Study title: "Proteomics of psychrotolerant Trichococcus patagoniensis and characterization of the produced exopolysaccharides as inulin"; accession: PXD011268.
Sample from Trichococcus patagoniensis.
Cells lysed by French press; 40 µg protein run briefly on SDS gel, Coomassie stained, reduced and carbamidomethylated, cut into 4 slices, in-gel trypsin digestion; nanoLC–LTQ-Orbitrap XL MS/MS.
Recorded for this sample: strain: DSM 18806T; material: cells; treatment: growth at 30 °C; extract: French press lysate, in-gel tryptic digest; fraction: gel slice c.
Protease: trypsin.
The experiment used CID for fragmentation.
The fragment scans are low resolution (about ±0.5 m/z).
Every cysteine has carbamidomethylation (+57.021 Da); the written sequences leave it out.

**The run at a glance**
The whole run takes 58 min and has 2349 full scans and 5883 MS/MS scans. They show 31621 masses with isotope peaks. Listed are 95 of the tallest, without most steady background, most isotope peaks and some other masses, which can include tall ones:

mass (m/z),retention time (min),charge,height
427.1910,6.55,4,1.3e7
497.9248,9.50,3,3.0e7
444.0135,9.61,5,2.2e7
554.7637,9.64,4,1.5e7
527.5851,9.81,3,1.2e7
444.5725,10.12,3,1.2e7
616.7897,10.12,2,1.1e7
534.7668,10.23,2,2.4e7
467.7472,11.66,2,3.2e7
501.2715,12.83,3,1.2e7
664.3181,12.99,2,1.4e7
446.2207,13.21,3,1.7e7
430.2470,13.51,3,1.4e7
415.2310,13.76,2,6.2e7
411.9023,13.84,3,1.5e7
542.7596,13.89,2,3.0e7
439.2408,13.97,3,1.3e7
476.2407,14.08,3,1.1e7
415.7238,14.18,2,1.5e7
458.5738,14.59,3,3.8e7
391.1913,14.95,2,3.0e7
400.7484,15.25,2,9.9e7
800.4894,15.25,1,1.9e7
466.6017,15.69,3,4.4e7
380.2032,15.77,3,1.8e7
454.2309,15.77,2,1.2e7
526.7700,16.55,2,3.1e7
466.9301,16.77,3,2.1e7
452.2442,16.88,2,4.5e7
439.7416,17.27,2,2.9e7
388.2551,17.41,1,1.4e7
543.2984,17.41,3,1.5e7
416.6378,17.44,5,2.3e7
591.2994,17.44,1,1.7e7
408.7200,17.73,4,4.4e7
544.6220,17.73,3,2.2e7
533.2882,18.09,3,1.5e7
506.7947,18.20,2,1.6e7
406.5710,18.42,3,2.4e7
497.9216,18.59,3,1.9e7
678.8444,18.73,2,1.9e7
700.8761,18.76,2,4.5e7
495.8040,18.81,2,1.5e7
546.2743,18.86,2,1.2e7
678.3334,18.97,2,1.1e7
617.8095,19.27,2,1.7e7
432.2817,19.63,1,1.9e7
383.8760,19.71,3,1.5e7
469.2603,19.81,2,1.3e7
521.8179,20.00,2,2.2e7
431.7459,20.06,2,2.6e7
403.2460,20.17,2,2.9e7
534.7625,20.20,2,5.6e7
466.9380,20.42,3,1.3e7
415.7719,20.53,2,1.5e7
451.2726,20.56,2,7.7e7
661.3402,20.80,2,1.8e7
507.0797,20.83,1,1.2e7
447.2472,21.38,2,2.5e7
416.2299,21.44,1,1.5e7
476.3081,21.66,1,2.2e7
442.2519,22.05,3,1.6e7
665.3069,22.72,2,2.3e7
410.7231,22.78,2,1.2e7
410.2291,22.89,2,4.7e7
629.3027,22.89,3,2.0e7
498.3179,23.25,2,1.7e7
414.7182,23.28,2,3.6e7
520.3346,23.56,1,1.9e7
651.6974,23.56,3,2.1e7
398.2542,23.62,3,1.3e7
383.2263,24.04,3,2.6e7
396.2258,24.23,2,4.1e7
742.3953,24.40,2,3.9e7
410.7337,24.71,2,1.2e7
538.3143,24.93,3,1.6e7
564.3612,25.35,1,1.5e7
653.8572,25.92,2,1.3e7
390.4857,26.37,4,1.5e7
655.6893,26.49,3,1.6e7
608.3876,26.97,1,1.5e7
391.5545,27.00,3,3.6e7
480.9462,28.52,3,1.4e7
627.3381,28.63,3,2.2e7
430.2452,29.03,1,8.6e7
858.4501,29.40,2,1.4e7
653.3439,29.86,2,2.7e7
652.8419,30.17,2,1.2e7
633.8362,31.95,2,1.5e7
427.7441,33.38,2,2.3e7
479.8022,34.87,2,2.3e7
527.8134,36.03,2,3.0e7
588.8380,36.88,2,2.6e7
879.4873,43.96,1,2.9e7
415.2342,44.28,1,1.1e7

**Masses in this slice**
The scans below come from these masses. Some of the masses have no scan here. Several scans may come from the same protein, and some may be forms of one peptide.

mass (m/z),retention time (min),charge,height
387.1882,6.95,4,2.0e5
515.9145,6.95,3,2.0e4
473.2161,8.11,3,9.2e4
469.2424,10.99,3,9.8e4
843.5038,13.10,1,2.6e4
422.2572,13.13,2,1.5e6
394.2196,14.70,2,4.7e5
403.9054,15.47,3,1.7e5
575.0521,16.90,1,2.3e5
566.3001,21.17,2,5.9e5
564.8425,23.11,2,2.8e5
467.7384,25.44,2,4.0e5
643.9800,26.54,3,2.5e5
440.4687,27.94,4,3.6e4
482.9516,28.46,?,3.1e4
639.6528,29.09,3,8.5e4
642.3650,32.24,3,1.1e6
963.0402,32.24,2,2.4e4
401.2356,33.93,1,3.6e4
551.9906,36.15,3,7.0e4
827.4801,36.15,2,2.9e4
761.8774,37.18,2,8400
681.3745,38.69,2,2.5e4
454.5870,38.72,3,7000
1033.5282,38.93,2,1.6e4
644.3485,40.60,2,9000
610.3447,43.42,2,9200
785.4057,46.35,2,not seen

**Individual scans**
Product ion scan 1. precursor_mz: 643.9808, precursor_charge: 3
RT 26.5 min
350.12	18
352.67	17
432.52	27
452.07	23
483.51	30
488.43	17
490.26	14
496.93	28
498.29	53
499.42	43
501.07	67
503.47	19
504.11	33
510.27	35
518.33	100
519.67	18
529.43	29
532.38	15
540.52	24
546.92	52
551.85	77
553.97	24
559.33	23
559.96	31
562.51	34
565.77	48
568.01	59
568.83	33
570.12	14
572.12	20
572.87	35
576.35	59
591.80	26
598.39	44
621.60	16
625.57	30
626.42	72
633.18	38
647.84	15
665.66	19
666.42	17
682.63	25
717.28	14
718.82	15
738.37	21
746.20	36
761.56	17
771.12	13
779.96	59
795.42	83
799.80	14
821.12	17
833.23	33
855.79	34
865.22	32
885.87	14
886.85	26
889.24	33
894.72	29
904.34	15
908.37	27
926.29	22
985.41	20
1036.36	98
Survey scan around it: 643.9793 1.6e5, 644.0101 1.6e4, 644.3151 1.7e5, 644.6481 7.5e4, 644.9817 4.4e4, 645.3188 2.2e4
Match: M(+15.99)TFKEPASQVGQYGWGK (probable)
From: S1 motif domain-containing protein (C8U37_10754, A0A2T5ILI3)
Peak labels:
- b(10)-18^2, 559.33
- y(6), 738.37
- b(14)^2, 771.12
- y(7), 795.42
- b(8), 908.37
- b(9), 1036.36

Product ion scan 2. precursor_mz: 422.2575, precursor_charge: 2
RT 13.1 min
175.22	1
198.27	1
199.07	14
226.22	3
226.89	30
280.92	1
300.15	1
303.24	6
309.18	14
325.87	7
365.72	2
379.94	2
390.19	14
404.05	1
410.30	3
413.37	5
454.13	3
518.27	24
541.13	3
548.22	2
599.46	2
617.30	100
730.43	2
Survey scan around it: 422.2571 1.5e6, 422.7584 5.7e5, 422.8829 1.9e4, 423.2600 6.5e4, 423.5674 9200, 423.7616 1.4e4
Match: LIVQSGAR (secure)
From: UDP-N-acetylenolpyruvoylglucosamine reductase (murB, A0A2T5IMT9)
Peak labels:
- a(2), 199.07
- b(2), 226.89
- y(3), 303.24
- y(6)^2 or b(3)-17, 309.18
- y(4), 390.19
- parent-18^2, 413.37
- b(4), 454.13
- y(5), 518.27
- b(5), 541.13
- y(6)-18, 599.46
- y(6), 617.30

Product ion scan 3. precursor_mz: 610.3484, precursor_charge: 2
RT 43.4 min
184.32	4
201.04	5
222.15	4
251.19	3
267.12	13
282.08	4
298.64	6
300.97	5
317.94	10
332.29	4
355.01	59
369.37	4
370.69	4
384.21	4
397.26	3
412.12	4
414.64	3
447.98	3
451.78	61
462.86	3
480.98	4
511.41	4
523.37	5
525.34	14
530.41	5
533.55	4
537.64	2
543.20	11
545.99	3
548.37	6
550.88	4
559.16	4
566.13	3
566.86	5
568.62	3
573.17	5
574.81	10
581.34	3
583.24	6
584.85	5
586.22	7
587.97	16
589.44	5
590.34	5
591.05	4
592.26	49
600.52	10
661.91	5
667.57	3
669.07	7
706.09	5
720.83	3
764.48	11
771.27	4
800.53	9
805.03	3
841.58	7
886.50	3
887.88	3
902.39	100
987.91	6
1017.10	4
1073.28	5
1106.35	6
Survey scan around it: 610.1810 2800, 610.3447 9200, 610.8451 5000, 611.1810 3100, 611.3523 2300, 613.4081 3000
Match: LGFPVFNQIGK (secure)
From: DNA-binding transcriptional LysR family regulator (C8U37_11036, A0A2T5IJV3)
Peak labels:
- b(3), 317.94
- y(8)^2, 451.78
- y(9)^2, 525.34
- y(5), 559.16
- y(6), 706.09
- y(8), 902.39
- b(10), 1073.28
- y(10), 1106.35

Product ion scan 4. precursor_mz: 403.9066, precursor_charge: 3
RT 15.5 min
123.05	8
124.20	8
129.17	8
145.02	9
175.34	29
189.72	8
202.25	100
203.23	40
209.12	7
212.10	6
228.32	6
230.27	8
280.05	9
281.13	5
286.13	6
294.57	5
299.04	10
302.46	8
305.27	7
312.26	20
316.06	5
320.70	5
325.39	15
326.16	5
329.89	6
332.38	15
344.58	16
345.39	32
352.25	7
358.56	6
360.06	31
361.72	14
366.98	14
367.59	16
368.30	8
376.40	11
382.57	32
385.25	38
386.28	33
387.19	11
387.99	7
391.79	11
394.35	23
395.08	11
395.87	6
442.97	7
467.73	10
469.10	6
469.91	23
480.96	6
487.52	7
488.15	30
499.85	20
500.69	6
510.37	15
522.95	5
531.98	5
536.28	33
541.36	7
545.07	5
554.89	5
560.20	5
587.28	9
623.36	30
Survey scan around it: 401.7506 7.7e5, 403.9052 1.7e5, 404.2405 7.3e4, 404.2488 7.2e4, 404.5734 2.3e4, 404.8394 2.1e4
Match: M(+15.99)KIVVSGFKGK (secure)
From: 4-hydroxy-tetrahydrodipicolinate reductase (dapB, A0A2T5ILL8)
Peak labels:
- y(6)^2 or y(9)^3, 312.26
- y(3), 332.38
- y(7)^2, 361.72
- y(9)^2, 467.73
- b(4), 488.15
- y(10)^2, 531.98
- y(5), 536.28
- b(5), 587.28
- y(6), 623.36

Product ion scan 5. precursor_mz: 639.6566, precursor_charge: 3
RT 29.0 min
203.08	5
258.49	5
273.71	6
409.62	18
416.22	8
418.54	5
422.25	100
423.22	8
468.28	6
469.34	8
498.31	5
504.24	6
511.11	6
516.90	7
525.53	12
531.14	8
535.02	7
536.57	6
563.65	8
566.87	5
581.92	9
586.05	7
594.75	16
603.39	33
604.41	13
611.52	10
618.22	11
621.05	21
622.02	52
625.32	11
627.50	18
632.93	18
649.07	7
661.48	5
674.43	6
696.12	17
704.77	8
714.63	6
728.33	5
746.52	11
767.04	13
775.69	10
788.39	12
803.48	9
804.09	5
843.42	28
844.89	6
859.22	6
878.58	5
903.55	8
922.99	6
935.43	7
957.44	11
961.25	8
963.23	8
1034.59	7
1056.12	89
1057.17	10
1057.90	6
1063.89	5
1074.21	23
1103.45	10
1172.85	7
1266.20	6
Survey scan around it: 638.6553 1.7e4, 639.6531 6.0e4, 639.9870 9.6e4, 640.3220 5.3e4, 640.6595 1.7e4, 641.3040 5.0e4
Match: EVIM(+15.99)EHYGVPLETEVR (secure)
From: UDP-N-acetylenolpyruvoylglucosamine reductase (murB, A0A2T5IMT9)
Peak labels:
- y(7)^2, 422.25
- y(4), 504.24
- y(10)^2, 581.92
- b(5), 618.22
- y(6)-18, 728.33
- y(6), 746.52
- y(13)^2, 788.39
- y(7), 843.42
- y(14)^2, 844.89
- b(8)-18, 957.44
- b(9), 1074.21

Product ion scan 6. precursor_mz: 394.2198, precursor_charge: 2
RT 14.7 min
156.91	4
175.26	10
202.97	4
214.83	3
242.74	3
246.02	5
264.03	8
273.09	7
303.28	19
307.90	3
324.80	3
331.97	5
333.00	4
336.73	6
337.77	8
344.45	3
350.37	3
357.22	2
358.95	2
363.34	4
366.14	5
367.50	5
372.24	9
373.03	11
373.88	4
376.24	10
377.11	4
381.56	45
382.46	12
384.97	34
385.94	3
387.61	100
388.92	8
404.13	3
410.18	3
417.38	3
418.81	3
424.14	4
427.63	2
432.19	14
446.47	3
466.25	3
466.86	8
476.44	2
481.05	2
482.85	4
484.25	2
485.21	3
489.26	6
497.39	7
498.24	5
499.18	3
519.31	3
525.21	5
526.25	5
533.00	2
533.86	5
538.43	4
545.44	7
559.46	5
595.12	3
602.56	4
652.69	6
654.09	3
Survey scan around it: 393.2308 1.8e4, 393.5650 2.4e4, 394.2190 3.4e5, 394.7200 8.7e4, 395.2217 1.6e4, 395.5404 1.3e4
Match: ELIEGAR (favoured)
From: 4-hydroxy-tetrahydrodipicolinate reductase (dapB, A0A2T5ILL8), if the peptide is right
Peak labels:
- y(1), 175.26
- y(3), 303.28
- parent-18^2, 384.97
- y(4), 432.19
- y(5), 545.44

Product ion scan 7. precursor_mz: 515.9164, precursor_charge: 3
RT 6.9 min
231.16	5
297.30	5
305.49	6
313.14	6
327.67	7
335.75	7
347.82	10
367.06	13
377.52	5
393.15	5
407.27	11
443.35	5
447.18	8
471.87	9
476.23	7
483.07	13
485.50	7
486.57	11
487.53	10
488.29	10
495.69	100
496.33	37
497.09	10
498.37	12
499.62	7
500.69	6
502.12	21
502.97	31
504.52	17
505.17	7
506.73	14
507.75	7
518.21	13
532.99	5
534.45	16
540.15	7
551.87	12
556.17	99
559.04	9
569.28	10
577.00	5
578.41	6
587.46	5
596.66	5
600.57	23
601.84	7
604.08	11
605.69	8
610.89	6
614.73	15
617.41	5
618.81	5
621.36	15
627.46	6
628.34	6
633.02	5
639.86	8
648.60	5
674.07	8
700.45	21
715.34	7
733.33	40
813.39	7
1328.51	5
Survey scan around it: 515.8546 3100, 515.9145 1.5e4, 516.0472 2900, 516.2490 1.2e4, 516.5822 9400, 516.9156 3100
Match: IGRNDPCPCGSGKK (probable)
From: SEC-C motif-containing protein (C8U37_10282, A0A2T5IQ90)
Peak labels:
- y(7)^2, 367.06
- b(7)^2 or y(11)^3, 407.27
- y(5), 476.23
- y(9)^2, 495.69
- b(5), 556.17
- b(13)^2, 700.45
- y(7)-18, 715.34
- y(7), 733.33
- b(7), 813.39

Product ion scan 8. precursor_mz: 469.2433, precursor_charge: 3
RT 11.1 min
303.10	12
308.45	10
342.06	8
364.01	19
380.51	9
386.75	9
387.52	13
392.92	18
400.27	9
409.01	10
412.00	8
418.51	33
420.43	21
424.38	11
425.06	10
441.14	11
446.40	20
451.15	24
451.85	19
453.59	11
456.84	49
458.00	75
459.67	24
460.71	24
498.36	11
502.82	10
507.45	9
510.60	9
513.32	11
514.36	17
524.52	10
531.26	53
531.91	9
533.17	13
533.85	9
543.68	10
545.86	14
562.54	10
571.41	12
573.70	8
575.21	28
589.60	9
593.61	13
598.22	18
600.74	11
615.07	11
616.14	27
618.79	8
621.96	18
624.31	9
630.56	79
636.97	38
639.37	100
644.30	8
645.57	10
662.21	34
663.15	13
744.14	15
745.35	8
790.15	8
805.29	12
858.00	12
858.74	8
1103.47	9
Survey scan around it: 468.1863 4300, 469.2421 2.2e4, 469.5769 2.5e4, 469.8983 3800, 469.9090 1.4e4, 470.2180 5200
Match: KQEETQMLDRK (secure)
From: Uncharacterized protein YacL (C8U37_11172, A0A2T5IJJ4)
Peak labels:
- y(2), 303.10
- b(5)^2, 308.45
- y(7)^2, 446.40
- y(8)^2, 510.60
- y(4), 531.26
- y(9)^2, 575.21
- b(5), 616.14
- b(10)^2, 630.56
- y(10)^2, 639.37
- y(5)-18, 644.30
- y(5), 662.21
- y(5)+i, 663.15
- b(6), 744.14
- y(6), 790.15
- b(9), 1103.47

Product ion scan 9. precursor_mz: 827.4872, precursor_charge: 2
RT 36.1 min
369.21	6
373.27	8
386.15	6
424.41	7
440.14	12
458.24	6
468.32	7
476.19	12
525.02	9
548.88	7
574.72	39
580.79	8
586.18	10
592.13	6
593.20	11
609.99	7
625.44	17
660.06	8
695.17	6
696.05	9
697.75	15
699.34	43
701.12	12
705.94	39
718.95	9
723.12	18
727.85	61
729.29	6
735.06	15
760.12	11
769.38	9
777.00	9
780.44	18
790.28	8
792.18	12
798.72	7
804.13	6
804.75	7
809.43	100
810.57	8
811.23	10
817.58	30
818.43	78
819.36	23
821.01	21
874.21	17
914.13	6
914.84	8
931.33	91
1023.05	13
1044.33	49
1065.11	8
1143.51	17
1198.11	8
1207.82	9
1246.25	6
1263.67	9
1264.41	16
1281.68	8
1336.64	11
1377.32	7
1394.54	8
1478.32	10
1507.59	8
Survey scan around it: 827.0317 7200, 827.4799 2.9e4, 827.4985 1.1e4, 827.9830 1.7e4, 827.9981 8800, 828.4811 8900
Match: QAPLTVLGNSSNVIIK (secure)
From: UDP-N-acetylenolpyruvoylglucosamine reductase (murB, A0A2T5IMT9)
Peak labels:
- y(3), 373.27
- y(5), 586.18
- b(6)-18, 592.13
- b(6)-17, 593.20
- b(6), 609.99
- a(7), 695.17
- b(7), 723.12
- y(14)^2, 727.85
- y(7), 760.12
- b(8), 780.44
- parent-18^2, 818.43
- y(8), 874.21
- y(9)-17, 914.13
- y(9), 931.33
- y(10), 1044.33
- y(11), 1143.51
- b(13)-17, 1264.41
- b(13), 1281.68
- b(14)-17, 1377.32
- b(14), 1394.54

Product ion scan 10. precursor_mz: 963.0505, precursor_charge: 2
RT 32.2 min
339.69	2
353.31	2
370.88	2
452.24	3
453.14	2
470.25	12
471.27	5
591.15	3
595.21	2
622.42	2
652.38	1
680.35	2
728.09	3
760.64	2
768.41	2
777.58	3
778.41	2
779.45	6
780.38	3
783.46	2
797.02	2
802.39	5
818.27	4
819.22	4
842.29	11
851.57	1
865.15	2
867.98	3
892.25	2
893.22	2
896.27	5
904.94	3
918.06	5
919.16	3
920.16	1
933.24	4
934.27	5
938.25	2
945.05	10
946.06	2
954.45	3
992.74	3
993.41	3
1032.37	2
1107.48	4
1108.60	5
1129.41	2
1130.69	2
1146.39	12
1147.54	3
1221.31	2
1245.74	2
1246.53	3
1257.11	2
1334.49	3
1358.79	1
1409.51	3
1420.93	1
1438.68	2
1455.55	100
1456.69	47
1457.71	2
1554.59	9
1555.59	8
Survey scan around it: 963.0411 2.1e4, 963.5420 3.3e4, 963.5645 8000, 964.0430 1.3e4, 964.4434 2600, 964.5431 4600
Match: IEKVPIVNVDNISVTER (probable)
From: Glycosyl transferase family 1 (C8U37_10243, A0A2T5IQ76)
Peak labels:
- b(4)-18, 452.24
- b(4), 470.25
- b(4)+i, 471.27
- y(5), 591.15
- b(6), 680.35
- b(7), 779.45
- b(7)+i, 780.38
- y(7), 818.27
- y(15)^2, 842.29
- b(8), 893.22
- y(8), 933.24
- y(9), 1032.37
- b(10), 1107.48
- y(10), 1146.39
- y(10)+i, 1147.54
- b(12), 1334.49
- y(13), 1455.55
- y(13)+i, 1456.69
- y(14), 1554.59
- y(14)+i, 1555.59

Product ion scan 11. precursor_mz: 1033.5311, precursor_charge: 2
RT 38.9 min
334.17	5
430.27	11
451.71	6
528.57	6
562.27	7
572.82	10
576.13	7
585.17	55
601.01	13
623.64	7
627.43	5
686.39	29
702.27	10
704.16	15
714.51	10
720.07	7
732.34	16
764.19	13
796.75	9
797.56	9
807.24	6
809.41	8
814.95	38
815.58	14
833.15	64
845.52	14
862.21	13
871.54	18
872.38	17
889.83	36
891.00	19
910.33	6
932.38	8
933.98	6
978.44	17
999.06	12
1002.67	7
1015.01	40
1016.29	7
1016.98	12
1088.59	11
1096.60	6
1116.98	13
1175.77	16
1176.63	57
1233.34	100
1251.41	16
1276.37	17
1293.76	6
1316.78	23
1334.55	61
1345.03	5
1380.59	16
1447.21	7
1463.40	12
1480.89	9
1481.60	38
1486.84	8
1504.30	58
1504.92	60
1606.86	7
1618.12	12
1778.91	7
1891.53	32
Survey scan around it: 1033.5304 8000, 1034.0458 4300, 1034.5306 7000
Match: EGVYLGLTGPTYETPAEIR (secure)
From: Purine nucleoside phosphorylase (C8U37_10758, A0A2T5ILJ2)
Peak labels:
- b(5), 562.27
- y(5), 585.17
- b(6)-18, 601.01
- y(6), 686.39
- a(7), 704.16
- b(7), 732.34
- y(15)^2, 809.41
- y(7) or b(8)-18, 815.58
- b(8), 833.15
- y(8), 978.44
- b(11), 1088.59
- y(10), 1176.63
- y(11), 1233.34
- b(12), 1251.41
- y(12), 1334.55
- b(13), 1380.59
- b(14), 1481.60
- y(14)-18, 1486.84
- y(14), 1504.92
- b(17), 1778.91

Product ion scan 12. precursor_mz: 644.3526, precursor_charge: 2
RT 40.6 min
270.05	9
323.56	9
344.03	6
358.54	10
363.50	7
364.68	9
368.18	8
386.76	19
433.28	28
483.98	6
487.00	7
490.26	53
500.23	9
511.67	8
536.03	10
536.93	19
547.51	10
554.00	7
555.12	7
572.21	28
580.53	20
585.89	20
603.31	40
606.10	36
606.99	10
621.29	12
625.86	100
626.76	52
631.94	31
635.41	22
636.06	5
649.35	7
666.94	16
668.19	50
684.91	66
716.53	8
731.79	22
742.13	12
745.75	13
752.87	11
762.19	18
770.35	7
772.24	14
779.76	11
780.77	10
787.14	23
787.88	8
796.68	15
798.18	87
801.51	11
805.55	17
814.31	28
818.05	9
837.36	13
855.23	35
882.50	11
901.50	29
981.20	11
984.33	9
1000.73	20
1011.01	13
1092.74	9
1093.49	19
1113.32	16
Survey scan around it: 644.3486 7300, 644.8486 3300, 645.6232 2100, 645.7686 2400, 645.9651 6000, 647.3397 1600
Match: SSLVNAILGEER (secure)
From: GTPase Der (der, A0A2T5ILJ8)
Peak labels:
- b(3)-18, 270.05
- y(3), 433.28
- b(5)-17, 483.98
- y(4), 490.26
- b(6), 572.21
- y(5), 603.31
- parent-18^2, 635.41
- y(6), 716.53
- b(8), 798.18
- b(9)-18, 837.36
- b(9), 855.23
- y(8), 901.50
- b(10), 984.33
- b(11) or y(10), 1113.32

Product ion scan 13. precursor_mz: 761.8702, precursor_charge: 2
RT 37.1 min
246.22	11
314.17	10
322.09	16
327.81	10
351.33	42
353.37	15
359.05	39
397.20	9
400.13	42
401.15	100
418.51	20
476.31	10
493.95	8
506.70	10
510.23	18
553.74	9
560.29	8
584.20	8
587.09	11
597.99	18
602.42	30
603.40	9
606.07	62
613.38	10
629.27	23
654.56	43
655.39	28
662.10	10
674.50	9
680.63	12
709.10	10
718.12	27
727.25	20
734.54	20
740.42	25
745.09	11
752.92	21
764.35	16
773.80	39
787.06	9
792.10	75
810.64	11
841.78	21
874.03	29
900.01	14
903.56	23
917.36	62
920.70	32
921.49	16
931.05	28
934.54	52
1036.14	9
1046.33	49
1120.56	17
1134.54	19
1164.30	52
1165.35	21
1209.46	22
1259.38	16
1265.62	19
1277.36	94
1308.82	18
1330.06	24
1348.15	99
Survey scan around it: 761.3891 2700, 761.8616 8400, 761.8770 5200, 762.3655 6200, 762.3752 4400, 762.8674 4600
Match: DVVYEWEDQIAR (secure)
From: Glycosyl transferase family 1 (C8U37_10243, A0A2T5IQ76)
Peak labels:
- y(2), 246.22
- b(3), 314.17
- y(3), 359.05
- y(5)-18, 584.20
- y(5), 602.42
- y(5)+i, 603.40
- b(5), 606.07
- y(10)^2, 654.56
- parent-18^2, 752.92
- b(6), 792.10
- y(7), 917.36
- b(8), 1036.14
- y(8), 1046.33
- b(9), 1164.30
- b(9)+i, 1165.35
- y(9), 1209.46
- b(10)-18, 1259.38
- b(10), 1277.36

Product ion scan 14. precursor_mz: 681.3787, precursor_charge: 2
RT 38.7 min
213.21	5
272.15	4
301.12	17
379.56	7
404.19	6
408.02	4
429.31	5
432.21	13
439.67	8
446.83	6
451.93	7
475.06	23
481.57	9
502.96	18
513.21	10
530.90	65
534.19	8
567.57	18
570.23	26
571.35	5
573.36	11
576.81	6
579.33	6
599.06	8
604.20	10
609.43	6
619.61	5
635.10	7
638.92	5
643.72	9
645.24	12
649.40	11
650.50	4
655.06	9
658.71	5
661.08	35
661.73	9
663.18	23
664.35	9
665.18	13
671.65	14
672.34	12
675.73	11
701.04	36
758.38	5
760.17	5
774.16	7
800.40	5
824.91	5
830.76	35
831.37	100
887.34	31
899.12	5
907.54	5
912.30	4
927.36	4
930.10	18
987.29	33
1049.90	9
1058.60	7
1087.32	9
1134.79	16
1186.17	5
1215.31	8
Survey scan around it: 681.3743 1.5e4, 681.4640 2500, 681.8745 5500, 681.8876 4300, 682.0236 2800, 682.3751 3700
Match: GGLFGVGIGESIQK (secure)
From: Probable peptidoglycan glycosyltransferase FtsW (C8U37_101228, A0A2T5IRD8)
Peak labels:
- a(5), 404.19
- b(5), 432.21
- y(4), 475.06
- a(6), 502.96
- b(6)-18, 513.21
- b(6), 530.90
- y(11)^2, 567.57
- b(7)-18, 570.23
- b(7)-18+i, 571.35
- y(5), 604.20
- y(6), 661.08
- parent-18^2, 672.34
- b(8), 701.04
- b(9), 758.38
- y(7), 774.16
- y(8), 831.37
- b(10), 887.34
- y(9)-18, 912.30
- y(9), 930.10
- y(10), 987.29
- b(12), 1087.32
- b(13), 1215.31

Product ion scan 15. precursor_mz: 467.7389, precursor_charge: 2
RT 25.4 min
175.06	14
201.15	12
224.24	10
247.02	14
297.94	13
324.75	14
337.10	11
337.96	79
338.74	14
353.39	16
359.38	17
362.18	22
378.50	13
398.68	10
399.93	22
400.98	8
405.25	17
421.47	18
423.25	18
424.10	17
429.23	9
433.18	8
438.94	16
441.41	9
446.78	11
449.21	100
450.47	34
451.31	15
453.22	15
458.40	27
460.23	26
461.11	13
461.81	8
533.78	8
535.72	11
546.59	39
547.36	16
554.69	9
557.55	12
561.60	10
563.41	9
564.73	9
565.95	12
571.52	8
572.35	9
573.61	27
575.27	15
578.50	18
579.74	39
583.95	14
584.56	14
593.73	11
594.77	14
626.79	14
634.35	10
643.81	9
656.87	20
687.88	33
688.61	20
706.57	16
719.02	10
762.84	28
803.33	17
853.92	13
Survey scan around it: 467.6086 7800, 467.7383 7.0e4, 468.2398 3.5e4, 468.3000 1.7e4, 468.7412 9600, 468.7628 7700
Match: MDDLTALR (probable)
From: UDP-N-acetylenolpyruvoylglucosamine reductase (murB, A0A2T5IMT9)
Peak labels:
- y(1), 175.06
- b(2), 247.02
- y(3), 359.38
- b(3), 362.18
- y(4), 460.23
- y(5), 573.61
- y(6), 688.61
- y(7), 803.33

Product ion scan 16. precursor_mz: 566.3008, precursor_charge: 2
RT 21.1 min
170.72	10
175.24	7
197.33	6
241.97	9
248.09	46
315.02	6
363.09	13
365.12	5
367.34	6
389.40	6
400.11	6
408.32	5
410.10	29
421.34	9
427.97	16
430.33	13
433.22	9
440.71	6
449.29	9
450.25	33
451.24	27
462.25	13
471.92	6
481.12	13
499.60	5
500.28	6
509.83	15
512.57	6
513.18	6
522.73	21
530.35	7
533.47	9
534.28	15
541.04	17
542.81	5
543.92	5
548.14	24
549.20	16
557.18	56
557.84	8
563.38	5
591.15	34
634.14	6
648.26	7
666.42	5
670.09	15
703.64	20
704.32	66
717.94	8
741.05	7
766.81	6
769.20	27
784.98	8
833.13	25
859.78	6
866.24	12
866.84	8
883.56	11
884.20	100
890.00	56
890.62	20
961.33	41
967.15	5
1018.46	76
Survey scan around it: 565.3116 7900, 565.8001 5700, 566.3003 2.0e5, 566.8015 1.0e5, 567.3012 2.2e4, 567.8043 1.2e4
Match: IGAGEIEVDTK (secure)
From: Glycosyl transferase family 1 (C8U37_10243, A0A2T5IQ76)
Peak labels:
- b(2), 170.72
- b(3), 241.97
- y(2), 248.09
- y(3), 363.09
- a(5), 400.11
- b(5)-18, 410.10
- b(5), 427.97
- y(4), 462.25
- y(9)^2, 481.12
- y(10)^2, 509.83
- a(6), 513.18
- b(6), 541.04
- parent-18^2, 557.18
- y(5), 591.15
- b(7), 670.09
- y(6), 704.32
- b(8), 769.20
- y(7), 833.13
- b(9)-18, 866.24
- b(9), 884.20
- y(8), 890.00
- y(9), 961.33
- y(10), 1018.46

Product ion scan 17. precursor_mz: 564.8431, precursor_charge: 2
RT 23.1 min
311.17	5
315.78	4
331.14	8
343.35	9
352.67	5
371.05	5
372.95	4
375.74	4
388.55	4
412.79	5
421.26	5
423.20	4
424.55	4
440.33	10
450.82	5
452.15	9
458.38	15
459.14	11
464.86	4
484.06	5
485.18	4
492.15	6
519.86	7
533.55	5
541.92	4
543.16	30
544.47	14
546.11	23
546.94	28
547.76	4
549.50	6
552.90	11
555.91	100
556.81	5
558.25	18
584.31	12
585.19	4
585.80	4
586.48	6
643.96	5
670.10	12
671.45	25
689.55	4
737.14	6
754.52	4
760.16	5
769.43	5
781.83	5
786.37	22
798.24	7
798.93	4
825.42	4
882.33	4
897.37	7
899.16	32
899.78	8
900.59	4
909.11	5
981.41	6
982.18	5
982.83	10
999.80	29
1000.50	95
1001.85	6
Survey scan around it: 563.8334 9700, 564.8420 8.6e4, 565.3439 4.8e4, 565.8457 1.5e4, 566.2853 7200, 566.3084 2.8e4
Match: KTIDLVQVGR (secure)
From: Glycosyl transferase family 1 (C8U37_10243, A0A2T5IQ76)
Peak labels:
- y(3), 331.14
- b(3), 343.35
- b(4)-18 or b(8)-18^2, 440.33
- b(4), 458.38
- parent-18^2, 555.91
- y(5), 558.25
- b(6), 670.10
- y(6), 671.45
- y(7)-17, 769.43
- y(7), 786.37
- b(8), 897.37
- y(8), 899.16
- y(9), 1000.50

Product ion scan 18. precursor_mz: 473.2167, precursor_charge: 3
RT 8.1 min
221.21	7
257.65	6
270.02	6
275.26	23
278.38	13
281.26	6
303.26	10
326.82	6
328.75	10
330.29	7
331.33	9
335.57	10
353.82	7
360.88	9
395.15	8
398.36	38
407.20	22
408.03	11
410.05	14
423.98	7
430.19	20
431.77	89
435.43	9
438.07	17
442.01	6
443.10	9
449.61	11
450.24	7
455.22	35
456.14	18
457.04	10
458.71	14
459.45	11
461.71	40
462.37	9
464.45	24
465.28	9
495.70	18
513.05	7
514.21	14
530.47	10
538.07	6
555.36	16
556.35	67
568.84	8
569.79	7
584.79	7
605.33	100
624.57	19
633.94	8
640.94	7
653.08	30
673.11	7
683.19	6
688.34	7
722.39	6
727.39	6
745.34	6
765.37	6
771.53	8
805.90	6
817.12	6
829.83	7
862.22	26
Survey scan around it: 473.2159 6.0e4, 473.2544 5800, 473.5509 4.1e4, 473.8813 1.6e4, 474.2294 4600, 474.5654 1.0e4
Relative to scan 7, this peptide measures about 128.10 Da lighter. The peaks in common include that scan's b(5). Moved by the same mass, divided by the ion's charge: that scan's y(7) to 605.33 (y(6) here), y(7)^2 to 303.26 (y(6)^2 here), y(9)^2 to 431.77 (y(8)^2 here).
Match: IGRNDPCPCGSGK (secure)
From: SEC-C motif-containing protein (C8U37_10282, A0A2T5IQ90)
Peak labels:
- b(4)^2, 221.21
- y(6)^2, 303.26
- b(7)-18^2, 398.36
- b(7)^2, 407.20
- y(8)^2, 431.77
- b(10)-18^2, 555.36
- b(5), 556.35
- y(6), 605.33
- y(11)^2, 624.57
- y(12)^2, 653.08
- y(7), 765.37
- y(8), 862.22

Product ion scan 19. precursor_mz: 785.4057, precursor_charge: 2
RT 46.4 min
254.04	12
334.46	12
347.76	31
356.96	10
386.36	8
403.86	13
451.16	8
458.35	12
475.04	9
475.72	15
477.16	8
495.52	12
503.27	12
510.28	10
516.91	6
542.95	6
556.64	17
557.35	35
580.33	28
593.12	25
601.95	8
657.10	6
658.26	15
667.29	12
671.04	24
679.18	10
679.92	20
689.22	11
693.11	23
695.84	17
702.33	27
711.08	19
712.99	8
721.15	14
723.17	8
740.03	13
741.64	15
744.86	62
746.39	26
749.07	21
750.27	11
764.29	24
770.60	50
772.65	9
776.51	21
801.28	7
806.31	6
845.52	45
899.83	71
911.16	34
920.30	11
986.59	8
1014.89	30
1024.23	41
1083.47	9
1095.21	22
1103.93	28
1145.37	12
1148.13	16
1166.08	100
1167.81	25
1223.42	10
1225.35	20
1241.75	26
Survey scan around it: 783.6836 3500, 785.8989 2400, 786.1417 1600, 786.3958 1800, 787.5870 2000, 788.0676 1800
Match: TYEDALAFIAAGATR (probable)
From: Deoxyribose-phosphate aldolase (deoC, A0A2T5IKD9)
Peak labels:
- y(4), 403.86
- y(5), 475.04
- y(10)^2, 495.52
- b(6), 693.11
- b(7), 764.29
- y(8), 806.31
- b(8), 911.16
- b(9), 1024.23
- b(10), 1095.21
- b(11), 1166.08
- b(12), 1223.42

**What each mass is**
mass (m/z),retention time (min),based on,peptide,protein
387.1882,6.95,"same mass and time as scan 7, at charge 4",IGRNDPCPCGSGKK,SEC-C motif-containing protein (A0A2T5IQ90)
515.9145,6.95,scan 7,IGRNDPCPCGSGKK,SEC-C motif-containing protein (A0A2T5IQ90)
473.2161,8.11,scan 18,IGRNDPCPCGSGK,SEC-C motif-containing protein (A0A2T5IQ90)
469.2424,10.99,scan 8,KQEETQMLDRK,Uncharacterized protein YacL (A0A2T5IJJ4)
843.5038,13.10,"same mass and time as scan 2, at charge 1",LIVQSGAR,murB
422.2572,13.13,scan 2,LIVQSGAR,murB
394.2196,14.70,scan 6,ELIEGAR (uncertain),"dapB, if the peptide is right"
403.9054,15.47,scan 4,M(+15.99)KIVVSGFKGK,dapB
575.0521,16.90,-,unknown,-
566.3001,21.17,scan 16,IGAGEIEVDTK,Glycosyl transferase family 1 (A0A2T5IQ76)
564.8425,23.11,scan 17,KTIDLVQVGR,Glycosyl transferase family 1 (A0A2T5IQ76)
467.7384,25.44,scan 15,MDDLTALR,murB
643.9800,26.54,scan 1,M(+15.99)TFKEPASQVGQYGWGK,S1 motif domain-containing protein (A0A2T5ILI3)
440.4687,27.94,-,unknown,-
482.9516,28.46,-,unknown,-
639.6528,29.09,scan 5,EVIM(+15.99)EHYGVPLETEVR,murB
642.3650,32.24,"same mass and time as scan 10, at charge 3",IEKVPIVNVDNISVTER,Glycosyl transferase family 1 (A0A2T5IQ76)
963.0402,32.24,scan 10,IEKVPIVNVDNISVTER,Glycosyl transferase family 1 (A0A2T5IQ76)
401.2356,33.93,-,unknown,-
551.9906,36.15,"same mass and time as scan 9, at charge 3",QAPLTVLGNSSNVIIK,murB
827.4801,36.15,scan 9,QAPLTVLGNSSNVIIK,murB
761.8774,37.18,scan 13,DVVYEWEDQIAR,Glycosyl transferase family 1 (A0A2T5IQ76)
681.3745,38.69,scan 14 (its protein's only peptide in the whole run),GGLFGVGIGESIQK,Probable peptidoglycan glycosyltransferase FtsW (A0A2T5IRD8) (rests on one peptide)
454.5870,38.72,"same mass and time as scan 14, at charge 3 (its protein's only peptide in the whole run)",GGLFGVGIGESIQK,Probable peptidoglycan glycosyltransferase FtsW (A0A2T5IRD8) (rests on one peptide)
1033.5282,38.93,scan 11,EGVYLGLTGPTYETPAEIR,Purine nucleoside phosphorylase (A0A2T5ILJ2)
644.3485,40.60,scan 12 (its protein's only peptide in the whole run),SSLVNAILGEER,der (rests on one peptide)
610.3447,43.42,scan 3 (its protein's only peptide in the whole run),LGFPVFNQIGK,DNA-binding transcriptional LysR family regulator (A0A2T5IJV3) (rests on one peptide)
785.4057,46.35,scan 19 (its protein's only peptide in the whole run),TYEDALAFIAAGATR,deoC (rests on one peptide)

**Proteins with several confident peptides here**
- Scans 2, 5, 9 and 15: 4 peptides of UDP-N-acetylenolpyruvoylglucosamine reductase (murB, A0A2T5IMT9). These scans cover residues 56-71, 95-102, 202-209 and 279-294 of its 304 residues.
- Scans 7 and 18: 2 peptides of SEC-C motif-containing protein (C8U37_10282, A0A2T5IQ90). These scans cover residues 225-238 of its 249 residues.
- Scans 10, 13, 16 and 17: 4 peptides of Glycosyl transferase family 1 (C8U37_10243, A0A2T5IQ76). These scans cover residues 20-48, 159-168 and 299-309 of its 336 residues.